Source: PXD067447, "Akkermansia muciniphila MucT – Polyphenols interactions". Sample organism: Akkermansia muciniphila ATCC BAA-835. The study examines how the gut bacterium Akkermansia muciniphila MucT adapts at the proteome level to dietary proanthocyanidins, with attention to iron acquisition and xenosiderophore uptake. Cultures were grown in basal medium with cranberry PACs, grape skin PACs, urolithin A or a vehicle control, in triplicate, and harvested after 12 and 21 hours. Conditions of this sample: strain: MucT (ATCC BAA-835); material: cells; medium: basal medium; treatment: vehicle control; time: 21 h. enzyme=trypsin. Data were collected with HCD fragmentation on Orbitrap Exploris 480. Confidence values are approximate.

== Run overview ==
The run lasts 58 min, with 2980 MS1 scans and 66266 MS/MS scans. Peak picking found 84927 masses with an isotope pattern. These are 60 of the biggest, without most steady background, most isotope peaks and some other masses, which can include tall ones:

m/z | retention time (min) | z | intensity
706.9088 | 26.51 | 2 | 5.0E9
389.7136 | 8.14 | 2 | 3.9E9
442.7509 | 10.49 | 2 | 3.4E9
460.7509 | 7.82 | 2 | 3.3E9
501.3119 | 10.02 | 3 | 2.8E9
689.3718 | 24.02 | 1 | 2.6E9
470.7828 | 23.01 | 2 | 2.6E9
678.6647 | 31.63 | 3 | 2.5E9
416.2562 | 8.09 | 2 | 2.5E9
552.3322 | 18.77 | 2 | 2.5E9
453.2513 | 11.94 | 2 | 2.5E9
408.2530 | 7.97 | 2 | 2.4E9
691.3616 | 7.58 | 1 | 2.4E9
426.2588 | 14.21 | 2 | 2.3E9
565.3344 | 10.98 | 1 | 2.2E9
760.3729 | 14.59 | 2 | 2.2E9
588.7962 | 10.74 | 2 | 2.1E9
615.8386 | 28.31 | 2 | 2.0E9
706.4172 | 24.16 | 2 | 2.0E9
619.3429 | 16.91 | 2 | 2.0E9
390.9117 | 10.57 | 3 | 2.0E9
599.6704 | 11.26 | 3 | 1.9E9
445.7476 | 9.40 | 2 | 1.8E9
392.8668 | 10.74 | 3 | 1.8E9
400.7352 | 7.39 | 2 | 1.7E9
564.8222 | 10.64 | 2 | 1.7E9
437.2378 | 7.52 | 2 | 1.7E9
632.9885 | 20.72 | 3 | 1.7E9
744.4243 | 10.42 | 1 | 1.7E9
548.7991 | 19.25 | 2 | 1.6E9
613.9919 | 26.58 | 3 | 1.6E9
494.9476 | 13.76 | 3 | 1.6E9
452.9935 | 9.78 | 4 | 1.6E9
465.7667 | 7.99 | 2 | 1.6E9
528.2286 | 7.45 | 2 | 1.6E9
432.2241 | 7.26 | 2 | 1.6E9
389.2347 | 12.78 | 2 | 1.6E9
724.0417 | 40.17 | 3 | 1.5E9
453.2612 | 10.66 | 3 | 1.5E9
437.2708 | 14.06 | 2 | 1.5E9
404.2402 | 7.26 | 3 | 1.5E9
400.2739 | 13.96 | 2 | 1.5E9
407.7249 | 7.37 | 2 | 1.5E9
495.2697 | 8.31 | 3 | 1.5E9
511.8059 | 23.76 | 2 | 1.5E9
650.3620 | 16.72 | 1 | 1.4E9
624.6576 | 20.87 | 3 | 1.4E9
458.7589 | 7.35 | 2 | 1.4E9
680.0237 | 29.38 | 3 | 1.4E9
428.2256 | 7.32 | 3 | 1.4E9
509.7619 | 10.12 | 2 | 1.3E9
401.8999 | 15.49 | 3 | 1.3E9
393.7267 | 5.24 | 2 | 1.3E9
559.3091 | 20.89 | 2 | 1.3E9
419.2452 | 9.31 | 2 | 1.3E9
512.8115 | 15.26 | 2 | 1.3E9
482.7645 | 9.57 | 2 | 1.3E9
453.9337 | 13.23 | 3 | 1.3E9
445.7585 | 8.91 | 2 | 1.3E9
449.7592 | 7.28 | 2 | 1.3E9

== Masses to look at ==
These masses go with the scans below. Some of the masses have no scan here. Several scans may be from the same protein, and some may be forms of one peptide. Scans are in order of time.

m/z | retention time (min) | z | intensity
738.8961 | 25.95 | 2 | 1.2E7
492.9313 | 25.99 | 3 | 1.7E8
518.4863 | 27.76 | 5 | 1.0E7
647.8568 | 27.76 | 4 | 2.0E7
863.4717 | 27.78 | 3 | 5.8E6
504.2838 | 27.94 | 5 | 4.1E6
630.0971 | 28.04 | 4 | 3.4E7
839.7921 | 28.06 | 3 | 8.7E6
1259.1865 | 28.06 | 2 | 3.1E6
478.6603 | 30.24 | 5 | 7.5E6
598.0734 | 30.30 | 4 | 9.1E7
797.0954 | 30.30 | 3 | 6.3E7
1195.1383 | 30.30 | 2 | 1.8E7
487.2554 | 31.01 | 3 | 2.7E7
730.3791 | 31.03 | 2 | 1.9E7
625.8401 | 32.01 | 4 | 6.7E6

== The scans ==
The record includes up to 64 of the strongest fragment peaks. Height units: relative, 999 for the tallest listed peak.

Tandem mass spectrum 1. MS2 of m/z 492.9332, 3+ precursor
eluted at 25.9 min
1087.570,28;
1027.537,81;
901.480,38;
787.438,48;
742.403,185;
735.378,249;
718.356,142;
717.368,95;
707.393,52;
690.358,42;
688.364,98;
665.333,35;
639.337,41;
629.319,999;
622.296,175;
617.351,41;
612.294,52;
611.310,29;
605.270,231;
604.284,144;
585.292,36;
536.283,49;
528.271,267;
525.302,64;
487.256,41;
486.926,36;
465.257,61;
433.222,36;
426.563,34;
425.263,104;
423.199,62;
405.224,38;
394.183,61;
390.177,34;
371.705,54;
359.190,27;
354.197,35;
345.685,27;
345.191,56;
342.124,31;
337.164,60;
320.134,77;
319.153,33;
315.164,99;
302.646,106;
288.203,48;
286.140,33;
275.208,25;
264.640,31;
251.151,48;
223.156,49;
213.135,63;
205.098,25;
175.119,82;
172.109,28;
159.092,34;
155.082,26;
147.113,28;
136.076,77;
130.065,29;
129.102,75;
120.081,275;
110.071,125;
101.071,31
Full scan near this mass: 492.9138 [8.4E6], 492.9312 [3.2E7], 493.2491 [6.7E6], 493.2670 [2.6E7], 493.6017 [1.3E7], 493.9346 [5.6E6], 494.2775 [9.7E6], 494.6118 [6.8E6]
Marked peaks:
- 101.07: a1
- 110.07: immonium H
- 172.11: a2
- 175.12: y1
- 213.14: y3++
- 223.16: HI-CO internal
- 251.15: HI internal
- 264.64: y4++
- 286.14: IGD internal
- 288.20: y2
- 302.65: b6-H2O++
- 315.16: y5++
- 319.15: b3-H2O
- 320.13: b3-NH3
- 337.16: b3
- 342.12: TCH internal
- 359.19: b7-H2O++
- 371.71: y6++
- 423.20: HIGD internal
- 425.26: y3
- 426.56: y11+++
- 433.22: b4-NH3
- 486.93: prec-H2O+++
- 487.26: prec-NH3+++
- 528.27: y4
- 604.28: b6-H2O
- 605.27: b6-NH3
- 611.31: y5-H2O
- 612.29: y5-NH3
- 622.30: b6
- 629.32: y5
- 639.34: y11++
- 717.37: b7-H2O
- 718.36: b7-NH3
- 735.38: b7
- 742.40: y6
- 1027.54: y9
Top hit: QAHIGDIITCHIR [0.90]
From: Large ribosomal subunit protein uL14 (rplN, B2UMS9)
Likely co-fragmented peptide: FGGQWNVYSYKK/3 at m/z 492.91, with y1 147.11, b2 205.10, y2 275.21, b4 390.18, y4 525.30, y5 688.36, y6 787.44, y7 901.48

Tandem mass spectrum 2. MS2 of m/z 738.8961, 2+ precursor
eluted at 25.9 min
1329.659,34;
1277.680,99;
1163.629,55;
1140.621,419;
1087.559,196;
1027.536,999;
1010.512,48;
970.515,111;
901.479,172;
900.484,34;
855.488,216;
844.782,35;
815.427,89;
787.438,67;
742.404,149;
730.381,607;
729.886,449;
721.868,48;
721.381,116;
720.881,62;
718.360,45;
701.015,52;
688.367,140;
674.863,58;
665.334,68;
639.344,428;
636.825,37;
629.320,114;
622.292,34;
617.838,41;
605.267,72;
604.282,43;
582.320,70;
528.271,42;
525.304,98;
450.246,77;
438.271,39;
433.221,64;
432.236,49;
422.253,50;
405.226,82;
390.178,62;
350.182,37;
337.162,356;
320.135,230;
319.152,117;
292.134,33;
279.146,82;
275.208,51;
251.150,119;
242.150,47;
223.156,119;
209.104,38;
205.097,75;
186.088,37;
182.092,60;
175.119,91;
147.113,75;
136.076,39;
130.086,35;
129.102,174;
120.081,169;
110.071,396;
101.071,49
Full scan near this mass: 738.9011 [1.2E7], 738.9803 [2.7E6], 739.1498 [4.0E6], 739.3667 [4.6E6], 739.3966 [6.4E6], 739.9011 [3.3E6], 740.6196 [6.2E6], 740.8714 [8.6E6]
Same neutral mass as scan 1, at another charge and at about the same time. Recurring here: that scan's b3, b6, y1, y4, y5, y6, y9 and y11++.
Marked peaks:
- 101.07: a1
- 110.07: immonium H
- 175.12: y1
- 182.09: b2-H2O
- 209.10: AH internal
- 223.16: HI-CO internal
- 251.15: HI internal
- 319.15: b3-H2O
- 320.14: b3-NH3
- 337.16: b3
- 422.25: a4
- 432.24: b4-H2O
- 433.22: b4-NH3
- 450.25: b4
- 528.27: y4
- 604.28: b6-H2O
- 605.27: b6-NH3
- 622.29: b6
- 629.32: y5
- 639.34: y11++
- 674.86: y12++
- 729.89: prec-H2O++
- 730.38: prec-NH3++
- 742.40: y6
- 855.49: y7
- 970.52: y8
- 1010.51: y9-NH3
- 1027.54: y9
- 1140.62: y10
- 1277.68: y11
Top hit: QAHIGDIITCHIR [0.90]
From: Large ribosomal subunit protein uL14 (rplN, B2UMS9)

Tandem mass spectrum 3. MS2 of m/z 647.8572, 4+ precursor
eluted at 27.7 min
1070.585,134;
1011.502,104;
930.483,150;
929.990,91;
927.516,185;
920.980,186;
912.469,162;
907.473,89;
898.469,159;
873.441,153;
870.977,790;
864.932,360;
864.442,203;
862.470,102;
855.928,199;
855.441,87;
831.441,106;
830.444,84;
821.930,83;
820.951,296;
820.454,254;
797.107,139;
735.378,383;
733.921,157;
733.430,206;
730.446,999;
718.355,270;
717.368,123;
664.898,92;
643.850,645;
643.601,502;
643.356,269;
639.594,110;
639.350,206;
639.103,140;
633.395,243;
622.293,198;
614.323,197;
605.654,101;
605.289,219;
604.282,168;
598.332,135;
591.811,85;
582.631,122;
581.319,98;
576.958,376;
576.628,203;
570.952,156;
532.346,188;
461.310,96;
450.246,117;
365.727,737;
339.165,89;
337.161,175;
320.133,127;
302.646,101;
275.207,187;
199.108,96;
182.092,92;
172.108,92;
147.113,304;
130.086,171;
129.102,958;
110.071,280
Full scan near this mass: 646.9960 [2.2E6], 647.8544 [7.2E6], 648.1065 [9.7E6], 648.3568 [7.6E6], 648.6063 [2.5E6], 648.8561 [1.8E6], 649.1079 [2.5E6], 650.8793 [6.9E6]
Against scan 1, the neutral mass is about 1111.62 Da heavier. Recurring here: scan 1's b3, b6 and b7. Moved by the same mass, divided by the ion's charge: that scan's y4++ to 820.45 (y14++ here), y5++ to 870.98 (y15++ here), y6++ to 927.52 (y16++ here), y11+++ to 797.11 (y21+++ here).
Marked peaks:
- 110.07: immonium H
- 129.10: y1-H2O
- 130.09: y1-NH3
- 147.11: y1
- 172.11: a2
- 182.09: b2-H2O
- 199.11: PT internal
- 275.21: y2
- 302.65: b6-H2O++
- 320.13: b3-NH3
- 337.16: b3
- 365.73: y7++
- 450.25: b4
- 461.31: y4
- 532.35: y5
- 582.63: b15+++
- 604.28: b6-H2O
- 622.29: b6
- 633.40: y6
- 643.36: prec-H2O++++
- 643.60: prec-NH3++++
- 643.85: prec-NH3++++ 13C
- 664.90: y12++
- 717.37: b7-H2O
- 718.36: b7-NH3
- 730.45: y7
- 733.43: y13++
- 735.38: b7
- 797.11: y21+++
- 820.45: y14++
- 820.95: y14++ 13C
- 830.44: b8-H2O
- 831.44: b8-NH3
- 862.47: y15-NH3++
- 864.44: b15-H2O++
- 864.93: b15-NH3++
- 870.98: y15++
- 873.44: b15++
- 920.98: b16-H2O++
- 927.52: y16++
- 929.99: b16++
Top hit: QAHIGDIITC[Propionamide]HIRESIPTASVKK [0.90]
From: Large ribosomal subunit protein uL14 (rplN, B2UMS9)

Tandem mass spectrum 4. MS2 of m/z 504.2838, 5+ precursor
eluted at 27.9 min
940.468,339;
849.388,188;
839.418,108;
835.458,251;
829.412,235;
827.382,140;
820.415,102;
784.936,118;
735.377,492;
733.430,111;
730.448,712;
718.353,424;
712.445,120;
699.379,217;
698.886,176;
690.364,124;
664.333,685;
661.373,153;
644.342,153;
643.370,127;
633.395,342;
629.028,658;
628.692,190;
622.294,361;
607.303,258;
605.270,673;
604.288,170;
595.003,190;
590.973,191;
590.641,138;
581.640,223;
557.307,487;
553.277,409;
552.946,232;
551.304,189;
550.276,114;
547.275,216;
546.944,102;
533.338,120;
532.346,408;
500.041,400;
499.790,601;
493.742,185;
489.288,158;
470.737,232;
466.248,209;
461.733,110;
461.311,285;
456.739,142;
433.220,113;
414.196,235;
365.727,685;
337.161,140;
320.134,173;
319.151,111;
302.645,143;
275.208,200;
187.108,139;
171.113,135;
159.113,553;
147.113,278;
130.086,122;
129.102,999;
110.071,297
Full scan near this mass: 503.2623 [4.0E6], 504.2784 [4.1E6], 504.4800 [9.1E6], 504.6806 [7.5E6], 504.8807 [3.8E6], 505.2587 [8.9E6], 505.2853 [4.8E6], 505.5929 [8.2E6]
Relative to scan 3, the neutral mass is about 71.02 Da lighter. Recurring here: that scan's y1, y2, y4, y5, y6, y7, y7++ and y13++. Shifted by that mass, divided by the ion's charge: that scan's y14++ to 784.94, y15++ to 835.46.
Marked peaks:
- 110.07: immonium H
- 129.10: y1-H2O
- 130.09: y1-NH3
- 147.11: y1
- 159.11: SV-CO internal
- 171.11: IG internal
- 187.11: SV internal
- 275.21: y2
- 302.65: b6-H2O++
- 319.15: b3-H2O
- 320.13: b3-NH3
- 337.16: b3
- 365.73: y7++
- 433.22: b4-NH3
- 461.31: y4
- 489.29: y13+++
- 532.35: y5
- 557.31: y15+++
- 595.00: y16+++
- 604.29: b6-H2O
- 605.27: b6-NH3
- 622.29: b6
- 633.40: y6
- 718.35: b7-NH3
- 730.45: y7
- 733.43: y13++
- 735.38: b7
- 784.94: y14++
- 829.41: b15-NH3++
- 835.46: y15++
Top hit: QAHIGDIITCHIRESIPTASVKK [0.90]
From: Large ribosomal subunit protein uL14 (rplN, B2UMS9)

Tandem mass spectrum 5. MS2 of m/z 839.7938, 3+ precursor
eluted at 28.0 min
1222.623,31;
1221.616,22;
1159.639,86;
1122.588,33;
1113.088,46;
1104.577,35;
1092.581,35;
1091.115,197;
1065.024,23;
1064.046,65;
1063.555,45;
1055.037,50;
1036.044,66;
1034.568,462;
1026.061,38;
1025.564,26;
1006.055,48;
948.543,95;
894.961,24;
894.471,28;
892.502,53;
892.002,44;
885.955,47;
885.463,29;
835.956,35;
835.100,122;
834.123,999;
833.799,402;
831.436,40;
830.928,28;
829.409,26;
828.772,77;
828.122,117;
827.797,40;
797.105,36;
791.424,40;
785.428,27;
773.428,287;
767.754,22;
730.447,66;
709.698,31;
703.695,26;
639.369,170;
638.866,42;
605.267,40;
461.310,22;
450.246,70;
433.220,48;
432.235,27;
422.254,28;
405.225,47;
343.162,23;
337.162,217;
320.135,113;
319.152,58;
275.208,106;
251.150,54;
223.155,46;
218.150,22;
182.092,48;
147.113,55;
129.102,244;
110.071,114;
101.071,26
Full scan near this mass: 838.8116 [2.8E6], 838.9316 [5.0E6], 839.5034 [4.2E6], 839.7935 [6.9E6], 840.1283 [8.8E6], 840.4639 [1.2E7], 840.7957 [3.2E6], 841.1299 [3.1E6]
Same neutral mass as scan 4, in a different charge state and at about the same time. The peaks in common include scan 4's b3, y1, y2, y4 and y7.
Marked peaks:
- 101.07: a1
- 110.07: immonium H
- 129.10: y1-H2O
- 147.11: y1
- 182.09: b2-H2O
- 223.16: HI-CO internal
- 251.15: HI internal
- 275.21: y2
- 319.15: b3-H2O
- 320.14: b3-NH3
- 337.16: b3
- 422.25: a4
- 432.24: b4-H2O
- 433.22: b4-NH3
- 450.25: b4
- 461.31: y4
- 605.27: b6-NH3
- 730.45: y7
- 773.43: y21+++
- 797.11: y22+++
- 829.41: b15-NH3++
- 831.44: b8-NH3
- 833.80: prec-H2O+++
- 834.12: prec-NH3+++
- 885.46: b16-H2O++
- 885.96: b16-NH3++
- 892.00: y16++
- 892.50: y16++ 13C
- 894.47: b16++
- 948.54: y17++
- 1006.06: y18++
- 1025.56: y19-H2O++
- 1026.06: y19-NH3++
- 1034.57: y19++
- 1063.56: b20-H2O++
- 1064.05: b20-NH3++
- 1091.12: y20++
- 1113.09: b21-H2O++
- 1159.64: y21++
Top hit: QAHIGDIITCHIRESIPTASVKK [0.90]
From: Large ribosomal subunit protein uL14 (rplN, B2UMS9)

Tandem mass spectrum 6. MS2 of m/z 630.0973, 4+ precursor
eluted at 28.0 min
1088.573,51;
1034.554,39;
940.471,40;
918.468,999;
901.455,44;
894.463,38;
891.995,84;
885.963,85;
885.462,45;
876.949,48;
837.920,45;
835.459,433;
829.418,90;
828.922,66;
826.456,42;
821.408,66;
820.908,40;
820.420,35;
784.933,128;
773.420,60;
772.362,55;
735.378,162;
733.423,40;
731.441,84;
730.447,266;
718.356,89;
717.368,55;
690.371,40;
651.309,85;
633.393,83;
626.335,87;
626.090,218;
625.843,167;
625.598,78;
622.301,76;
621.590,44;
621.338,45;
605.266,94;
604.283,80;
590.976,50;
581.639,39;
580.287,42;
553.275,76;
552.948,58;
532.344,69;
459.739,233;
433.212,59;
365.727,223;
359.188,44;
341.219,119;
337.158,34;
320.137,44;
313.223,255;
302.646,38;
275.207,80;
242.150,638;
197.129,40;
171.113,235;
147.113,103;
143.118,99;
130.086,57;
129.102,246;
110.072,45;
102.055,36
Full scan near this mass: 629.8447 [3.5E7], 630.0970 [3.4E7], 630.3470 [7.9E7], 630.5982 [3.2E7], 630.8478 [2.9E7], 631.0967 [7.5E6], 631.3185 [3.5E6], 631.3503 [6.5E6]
Same neutral mass as scan 5, at another charge and at about the same time. The peaks in common include that scan's b3, b16++, y1, y2, y7, y16++, y19++ and y21+++.
Marked peaks:
- 102.06: immonium E
- 110.07: immonium H
- 129.10: y1-H2O
- 130.09: y1-NH3
- 143.12: IG-CO internal
- 147.11: y1
- 171.11: IG internal
- 275.21: y2
- 302.65: b6-H2O++
- 320.14: b3-NH3
- 337.16: b3
- 359.19: b7-H2O++
- 365.73: y7++
- 433.21: b4-NH3
- 532.34: y5
- 604.28: b6-H2O
- 605.27: b6-NH3
- 622.30: b6
- 625.60: prec-H2O++++
- 625.84: prec-NH3++++
- 626.09: prec-NH3++++ 13C
- 626.34: prec-NH3++++ 13C2
- 633.39: y6
- 717.37: b7-H2O
- 718.36: b7-NH3
- 730.45: y7
- 733.42: y13++
- 735.38: b7
- 773.42: y21+++
- 784.93: y14++
- 826.46: y15-H2O++
- 828.92: b15-H2O++
- 829.42: b15-NH3++
- 835.46: y15++
- 837.92: b15++
- 885.46: b16-H2O++
- 885.96: b16-NH3++
- 892.00: y16++
- 894.46: b16++
- 1034.55: y19++
Top hit: QAHIGDIITCHIRESIPTASVKK [0.99]
From: Large ribosomal subunit protein uL14 (rplN, B2UMS9)

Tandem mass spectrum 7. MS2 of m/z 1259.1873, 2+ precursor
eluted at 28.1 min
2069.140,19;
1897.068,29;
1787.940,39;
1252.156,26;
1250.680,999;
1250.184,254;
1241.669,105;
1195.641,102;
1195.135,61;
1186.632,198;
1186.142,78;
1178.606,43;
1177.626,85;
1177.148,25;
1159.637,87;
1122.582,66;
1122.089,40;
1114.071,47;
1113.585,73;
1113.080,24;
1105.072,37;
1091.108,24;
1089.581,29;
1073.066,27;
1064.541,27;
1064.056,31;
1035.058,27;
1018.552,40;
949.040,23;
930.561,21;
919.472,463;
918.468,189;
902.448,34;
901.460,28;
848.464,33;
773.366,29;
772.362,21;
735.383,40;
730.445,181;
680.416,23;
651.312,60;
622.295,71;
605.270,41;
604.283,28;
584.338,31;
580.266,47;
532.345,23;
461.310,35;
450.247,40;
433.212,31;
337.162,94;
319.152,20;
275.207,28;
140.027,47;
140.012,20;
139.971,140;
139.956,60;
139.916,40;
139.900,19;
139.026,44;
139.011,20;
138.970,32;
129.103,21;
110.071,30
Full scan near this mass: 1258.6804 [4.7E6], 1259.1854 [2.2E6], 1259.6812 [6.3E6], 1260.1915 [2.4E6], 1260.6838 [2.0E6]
The same neutral mass as scan 6, in a different charge state and at about the same time. Recurring here: scan 6's b3, b6, b7, y2, y5 and y7.
Marked peaks:
- 110.07: immonium H
- 129.10: y1-H2O
- 275.21: y2
- 319.15: b3-H2O
- 337.16: b3
- 450.25: b4
- 461.31: y4
- 532.35: y5
- 584.34: PTASVK internal
- 604.28: b6-H2O
- 605.27: b6-NH3
- 622.30: b6
- 730.45: y7
- 735.38: b7
- 848.46: b8
- 930.56: y9
- 1091.11: y20++
- 1113.08: b21-H2O++
- 1113.59: b21-NH3++
- 1122.09: b21++
- 1122.58: b21++ 13C
- 1159.64: y21++
- 1177.63: b22-NH3++
- 1186.14: b22++
- 1186.63: y22-NH3++
- 1250.18: prec-H2O++
- 1250.68: prec-NH3++
- 1787.94: b16
Top hit: QAHIGDIITCHIRESIPTASVKK [0.99]
From: Large ribosomal subunit protein uL14 (rplN, B2UMS9)

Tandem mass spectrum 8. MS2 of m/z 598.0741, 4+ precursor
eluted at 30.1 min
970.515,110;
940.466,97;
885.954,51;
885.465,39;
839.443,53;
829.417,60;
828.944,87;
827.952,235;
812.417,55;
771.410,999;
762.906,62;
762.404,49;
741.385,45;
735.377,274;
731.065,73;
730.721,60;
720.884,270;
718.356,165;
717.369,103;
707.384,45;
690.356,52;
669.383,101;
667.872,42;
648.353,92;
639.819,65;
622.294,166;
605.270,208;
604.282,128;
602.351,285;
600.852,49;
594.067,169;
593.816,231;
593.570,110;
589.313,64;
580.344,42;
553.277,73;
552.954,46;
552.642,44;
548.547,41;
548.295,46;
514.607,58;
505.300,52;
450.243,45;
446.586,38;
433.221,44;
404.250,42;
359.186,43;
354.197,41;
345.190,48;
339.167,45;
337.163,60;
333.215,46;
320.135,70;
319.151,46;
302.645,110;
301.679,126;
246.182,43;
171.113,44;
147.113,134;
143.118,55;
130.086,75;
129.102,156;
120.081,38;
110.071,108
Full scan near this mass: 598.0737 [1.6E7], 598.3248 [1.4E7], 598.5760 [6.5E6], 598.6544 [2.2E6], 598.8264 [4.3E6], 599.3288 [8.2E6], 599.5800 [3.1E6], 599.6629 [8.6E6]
Compared with scan 5, the neutral mass is about 128.09 Da lighter. Shared peaks include scan 5's b3, b4 and y1. Moved by the same mass, divided by the ion's charge: that scan's y4 to 333.22 (y3 here), y7 to 602.35 (y6 here), y16++ to 827.95 (y15++ here), y19++ to 970.52 (y18++ here), y21+++ to 730.72 (y20+++ here).
Marked peaks:
- 110.07: immonium H
- 129.10: y1-H2O
- 130.09: y1-NH3
- 143.12: IG-CO internal
- 147.11: y1
- 171.11: IG internal
- 246.18: y2
- 301.68: y6++
- 302.65: b6-H2O++
- 319.15: b3-H2O
- 320.14: b3-NH3
- 333.22: y3
- 337.16: b3
- 359.19: b7-H2O++
- 404.25: y4
- 433.22: b4-NH3
- 446.59: y12+++
- 450.24: b4
- 505.30: y5
- 514.61: y14+++
- 548.30: y20++++
- 548.55: y20++++ 13C
- 593.57: prec-H2O++++
- 593.82: prec-NH3++++
- 594.07: prec-NH3++++ 13C
- 600.85: y11++
- 602.35: y6
- 604.28: b6-H2O
- 605.27: b6-NH3
- 622.29: b6
- 669.38: y12++
- 707.38: a7
- 717.37: b7-H2O
- 718.36: b7-NH3
- 720.88: y13++
- 730.72: y20+++
- 735.38: b7
- 762.40: y14-H2O++
- 762.91: y14-H2O++ 13C
- 771.41: y14++
- 827.95: y15++
- 829.42: b15-NH3++
- 885.47: b16-H2O++
- 885.95: b16-NH3++
- 970.52: y18++
Top hit: QAHIGDIITCHIRESIPTASVK [0.99]
From: Large ribosomal subunit protein uL14 (rplN, B2UMS9)

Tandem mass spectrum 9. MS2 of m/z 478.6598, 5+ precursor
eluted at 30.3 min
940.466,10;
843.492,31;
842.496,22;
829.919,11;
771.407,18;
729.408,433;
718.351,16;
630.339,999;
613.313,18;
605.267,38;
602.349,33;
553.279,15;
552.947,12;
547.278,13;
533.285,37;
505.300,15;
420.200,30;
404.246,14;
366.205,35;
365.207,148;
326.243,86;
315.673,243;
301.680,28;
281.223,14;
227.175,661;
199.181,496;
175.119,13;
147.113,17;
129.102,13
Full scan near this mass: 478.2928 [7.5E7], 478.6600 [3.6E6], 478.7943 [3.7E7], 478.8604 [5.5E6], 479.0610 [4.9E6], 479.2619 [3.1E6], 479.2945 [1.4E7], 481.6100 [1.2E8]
The same neutral mass as scan 8, at another charge and at about the same time. Recurring here: that scan's y1, y4, y5, y6, y6++ and y14++.
Marked peaks:
- 129.10: y1-H2O
- 147.11: y1
- 301.68: y6++
- 404.25: y4
- 505.30: y5
- 602.35: y6
- 605.27: b6-NH3
- 718.35: b7-NH3
- 771.41: y14++
Top hit: QAHIGDIITCHIRESIPTASVK [0.60]
From: Large ribosomal subunit protein uL14 (rplN, B2UMS9), if the peptide is right
Likely co-fragmented peptide: LIVPLNMR/2 at m/z 478.29, with y1 175.12, b2 227.18, b3 326.24, y3 420.20, y4 533.29, y5 630.34, y6 729.41, y7 842.50

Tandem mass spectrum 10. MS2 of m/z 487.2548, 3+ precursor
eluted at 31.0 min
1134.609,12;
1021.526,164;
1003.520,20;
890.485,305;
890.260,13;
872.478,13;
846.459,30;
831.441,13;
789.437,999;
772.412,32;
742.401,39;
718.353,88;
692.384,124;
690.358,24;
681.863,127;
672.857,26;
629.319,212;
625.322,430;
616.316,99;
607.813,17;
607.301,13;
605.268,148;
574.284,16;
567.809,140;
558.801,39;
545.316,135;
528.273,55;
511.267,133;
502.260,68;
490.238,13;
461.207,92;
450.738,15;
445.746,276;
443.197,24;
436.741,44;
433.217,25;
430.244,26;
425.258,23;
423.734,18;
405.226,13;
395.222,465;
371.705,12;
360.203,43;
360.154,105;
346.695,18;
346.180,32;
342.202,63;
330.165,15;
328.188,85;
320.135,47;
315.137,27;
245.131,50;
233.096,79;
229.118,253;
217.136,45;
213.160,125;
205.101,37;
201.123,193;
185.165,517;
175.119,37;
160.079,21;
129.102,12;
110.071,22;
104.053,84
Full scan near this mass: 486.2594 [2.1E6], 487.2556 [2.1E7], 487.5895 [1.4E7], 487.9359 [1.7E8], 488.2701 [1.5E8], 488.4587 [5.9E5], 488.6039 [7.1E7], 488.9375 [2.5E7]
Relative to scan 2, this peptide measures about 17.04 Da lighter. Shared peaks include that scan's y1, y4, y5 and y6. Shifted by that mass: that scan's b3 to 320.14, b4 to 433.22, b6 to 605.27.
Marked peaks:
- 110.07: immonium H
- 175.12: y1
- 320.14: b3
- 371.71: y6++
- 405.23: a4
- 425.26: y3
- 433.22: b4
- 490.24: b5
- 528.27: y4
- 605.27: b6
- 629.32: y5
- 690.36: a7
- 718.35: b7
- 742.40: y6
- 831.44: b8
Top hit: [Gln->pyro-Glu]-QAHIGDIITCHIR [0.90]
From: Large ribosomal subunit protein uL14 (rplN, B2UMS9)
Likely co-fragmented peptide: VLDLMTPFGKGQR/3 at m/z 487.94, with b2 213.16, b3 328.19, y5 545.32, y6 692.38, y7 789.44, y8 890.49, y9 1021.53, y10 1134.61

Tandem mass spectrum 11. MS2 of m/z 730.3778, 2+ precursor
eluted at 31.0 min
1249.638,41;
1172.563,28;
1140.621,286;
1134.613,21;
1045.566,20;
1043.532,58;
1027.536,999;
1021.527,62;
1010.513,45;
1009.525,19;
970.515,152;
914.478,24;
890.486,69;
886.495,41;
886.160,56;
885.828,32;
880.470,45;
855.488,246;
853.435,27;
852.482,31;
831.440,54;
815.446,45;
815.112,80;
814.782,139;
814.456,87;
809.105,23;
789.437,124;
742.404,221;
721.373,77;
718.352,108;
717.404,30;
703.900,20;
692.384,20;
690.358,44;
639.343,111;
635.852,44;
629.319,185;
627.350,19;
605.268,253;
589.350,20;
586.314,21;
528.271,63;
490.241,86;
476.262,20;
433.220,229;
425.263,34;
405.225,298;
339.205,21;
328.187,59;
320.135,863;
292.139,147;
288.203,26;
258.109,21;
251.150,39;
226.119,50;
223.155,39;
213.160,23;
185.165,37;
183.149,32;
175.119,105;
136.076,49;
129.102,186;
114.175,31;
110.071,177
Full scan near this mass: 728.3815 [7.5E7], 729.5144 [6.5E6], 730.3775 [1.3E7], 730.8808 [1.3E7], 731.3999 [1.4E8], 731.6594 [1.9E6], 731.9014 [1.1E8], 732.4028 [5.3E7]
Same neutral mass as scan 10, in a different charge state and at about the same time. Recurring here: scan 10's b6, b7, b8, y1, y3, y4, y5 and y6.
Marked peaks:
- 110.07: immonium H
- 175.12: y1
- 223.16: HI-CO internal
- 251.15: HI internal
- 288.20: y2
- 292.14: a3
- 320.14: b3
- 405.23: a4
- 425.26: y3
- 433.22: b4
- 490.24: b5
- 528.27: y4
- 605.27: b6
- 629.32: y5
- 639.34: y11++
- 690.36: a7
- 718.35: b7
- 721.37: prec-H2O++
- 742.40: y6
- 831.44: b8
- 855.49: y7
- 914.48: b9-H2O
- 970.52: y8
- 1009.53: y9-H2O
- 1010.51: y9-NH3
- 1027.54: y9
- 1140.62: y10
- 1172.56: b11
Top hit: [Gln->pyro-Glu]-QAHIGDIITCHIR [0.99]
From: Large ribosomal subunit protein uL14 (rplN, B2UMS9)

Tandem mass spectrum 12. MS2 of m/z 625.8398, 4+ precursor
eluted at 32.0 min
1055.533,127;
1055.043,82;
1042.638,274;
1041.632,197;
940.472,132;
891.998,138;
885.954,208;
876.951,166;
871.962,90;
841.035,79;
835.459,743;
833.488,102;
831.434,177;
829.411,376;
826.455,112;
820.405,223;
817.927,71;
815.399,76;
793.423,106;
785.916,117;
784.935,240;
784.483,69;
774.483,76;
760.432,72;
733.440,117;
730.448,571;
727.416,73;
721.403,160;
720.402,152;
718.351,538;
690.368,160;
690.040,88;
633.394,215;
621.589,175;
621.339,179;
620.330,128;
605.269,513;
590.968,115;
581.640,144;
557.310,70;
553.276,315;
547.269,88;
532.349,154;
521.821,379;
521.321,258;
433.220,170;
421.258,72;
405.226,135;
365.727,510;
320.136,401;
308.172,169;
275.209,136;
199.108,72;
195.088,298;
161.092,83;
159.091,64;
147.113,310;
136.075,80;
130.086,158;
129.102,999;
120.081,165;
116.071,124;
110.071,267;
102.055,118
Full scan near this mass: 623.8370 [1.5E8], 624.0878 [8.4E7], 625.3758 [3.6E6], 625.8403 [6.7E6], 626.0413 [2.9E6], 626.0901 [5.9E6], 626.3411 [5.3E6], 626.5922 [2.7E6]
Against scan 5, the neutral mass is about 17.03 Da lighter. The peaks in common include scan 5's y1, y2, y7 and y16++. Shifted by that mass, divided by the ion's charge: scan 5's b3 to 320.14, b4 to 433.22, b16++ to 885.95.
Marked peaks:
- 102.06: immonium E
- 110.07: immonium H
- 129.10: y1-H2O
- 130.09: y1-NH3
- 147.11: y1
- 199.11: PT internal
- 275.21: y2
- 308.17: HIG internal
- 320.14: b3
- 365.73: y7++
- 405.23: a4
- 433.22: b4
- 532.35: y5
- 553.28: b15+++
- 557.31: y15+++
- 590.97: b16+++
- 605.27: b6
- 621.34: prec-H2O++++
- 621.59: prec-NH3++++
- 633.39: y6
- 690.04: y19+++
- 690.37: y19+++ 13C
- 718.35: b7
- 730.45: y7
- 784.94: y14++
- 820.41: b15-H2O++
- 826.46: y15-H2O++
- 829.41: b15++
- 831.43: b8
- 835.46: y15++
- 876.95: b16-H2O++
- 885.95: b16++
- 892.00: y16++
- 1055.04: b20-H2O++
- 1055.53: b20-NH3++
Top hit: [Gln->pyro-Glu]-QAHIGDIITCHIRESIPTASVKK [0.99]
From: Large ribosomal subunit protein uL14 (rplN, B2UMS9)

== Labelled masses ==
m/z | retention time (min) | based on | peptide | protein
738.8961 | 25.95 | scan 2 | QAHIGDIITCHIR | rplN
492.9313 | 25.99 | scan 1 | QAHIGDIITCHIR | rplN
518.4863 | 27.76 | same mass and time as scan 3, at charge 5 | QAHIGDIITC[Propionamide]HIRESIPTASVKK | rplN
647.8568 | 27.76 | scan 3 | QAHIGDIITC[Propionamide]HIRESIPTASVKK | rplN
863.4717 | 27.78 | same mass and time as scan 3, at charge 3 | QAHIGDIITC[Propionamide]HIRESIPTASVKK | rplN
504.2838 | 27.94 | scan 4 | QAHIGDIITCHIRESIPTASVKK | rplN
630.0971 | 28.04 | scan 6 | QAHIGDIITCHIRESIPTASVKK | rplN
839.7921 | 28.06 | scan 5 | QAHIGDIITCHIRESIPTASVKK | rplN
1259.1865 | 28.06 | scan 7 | QAHIGDIITCHIRESIPTASVKK | rplN
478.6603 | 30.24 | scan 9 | QAHIGDIITCHIRESIPTASVK (uncertain) | rplN, if the peptide is right
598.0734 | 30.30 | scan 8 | QAHIGDIITCHIRESIPTASVK | rplN
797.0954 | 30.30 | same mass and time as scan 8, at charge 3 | QAHIGDIITCHIRESIPTASVK | rplN
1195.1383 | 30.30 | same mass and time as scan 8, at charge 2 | QAHIGDIITCHIRESIPTASVK | rplN
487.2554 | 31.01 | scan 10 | [Gln->pyro-Glu]-QAHIGDIITCHIR | rplN
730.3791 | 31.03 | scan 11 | [Gln->pyro-Glu]-QAHIGDIITCHIR | rplN
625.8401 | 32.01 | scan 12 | [Gln->pyro-Glu]-QAHIGDIITCHIRESIPTASVKK | rplN

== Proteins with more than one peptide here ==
- Scans 1, 2, 3, 4, 5, 6, 7, 8, 10, 11 and 12: 3 peptides of Large ribosomal subunit protein uL14 (rplN, B2UMS9). These scans cover residues 31-53 of its 121 residues. Scan 9 may belong here too.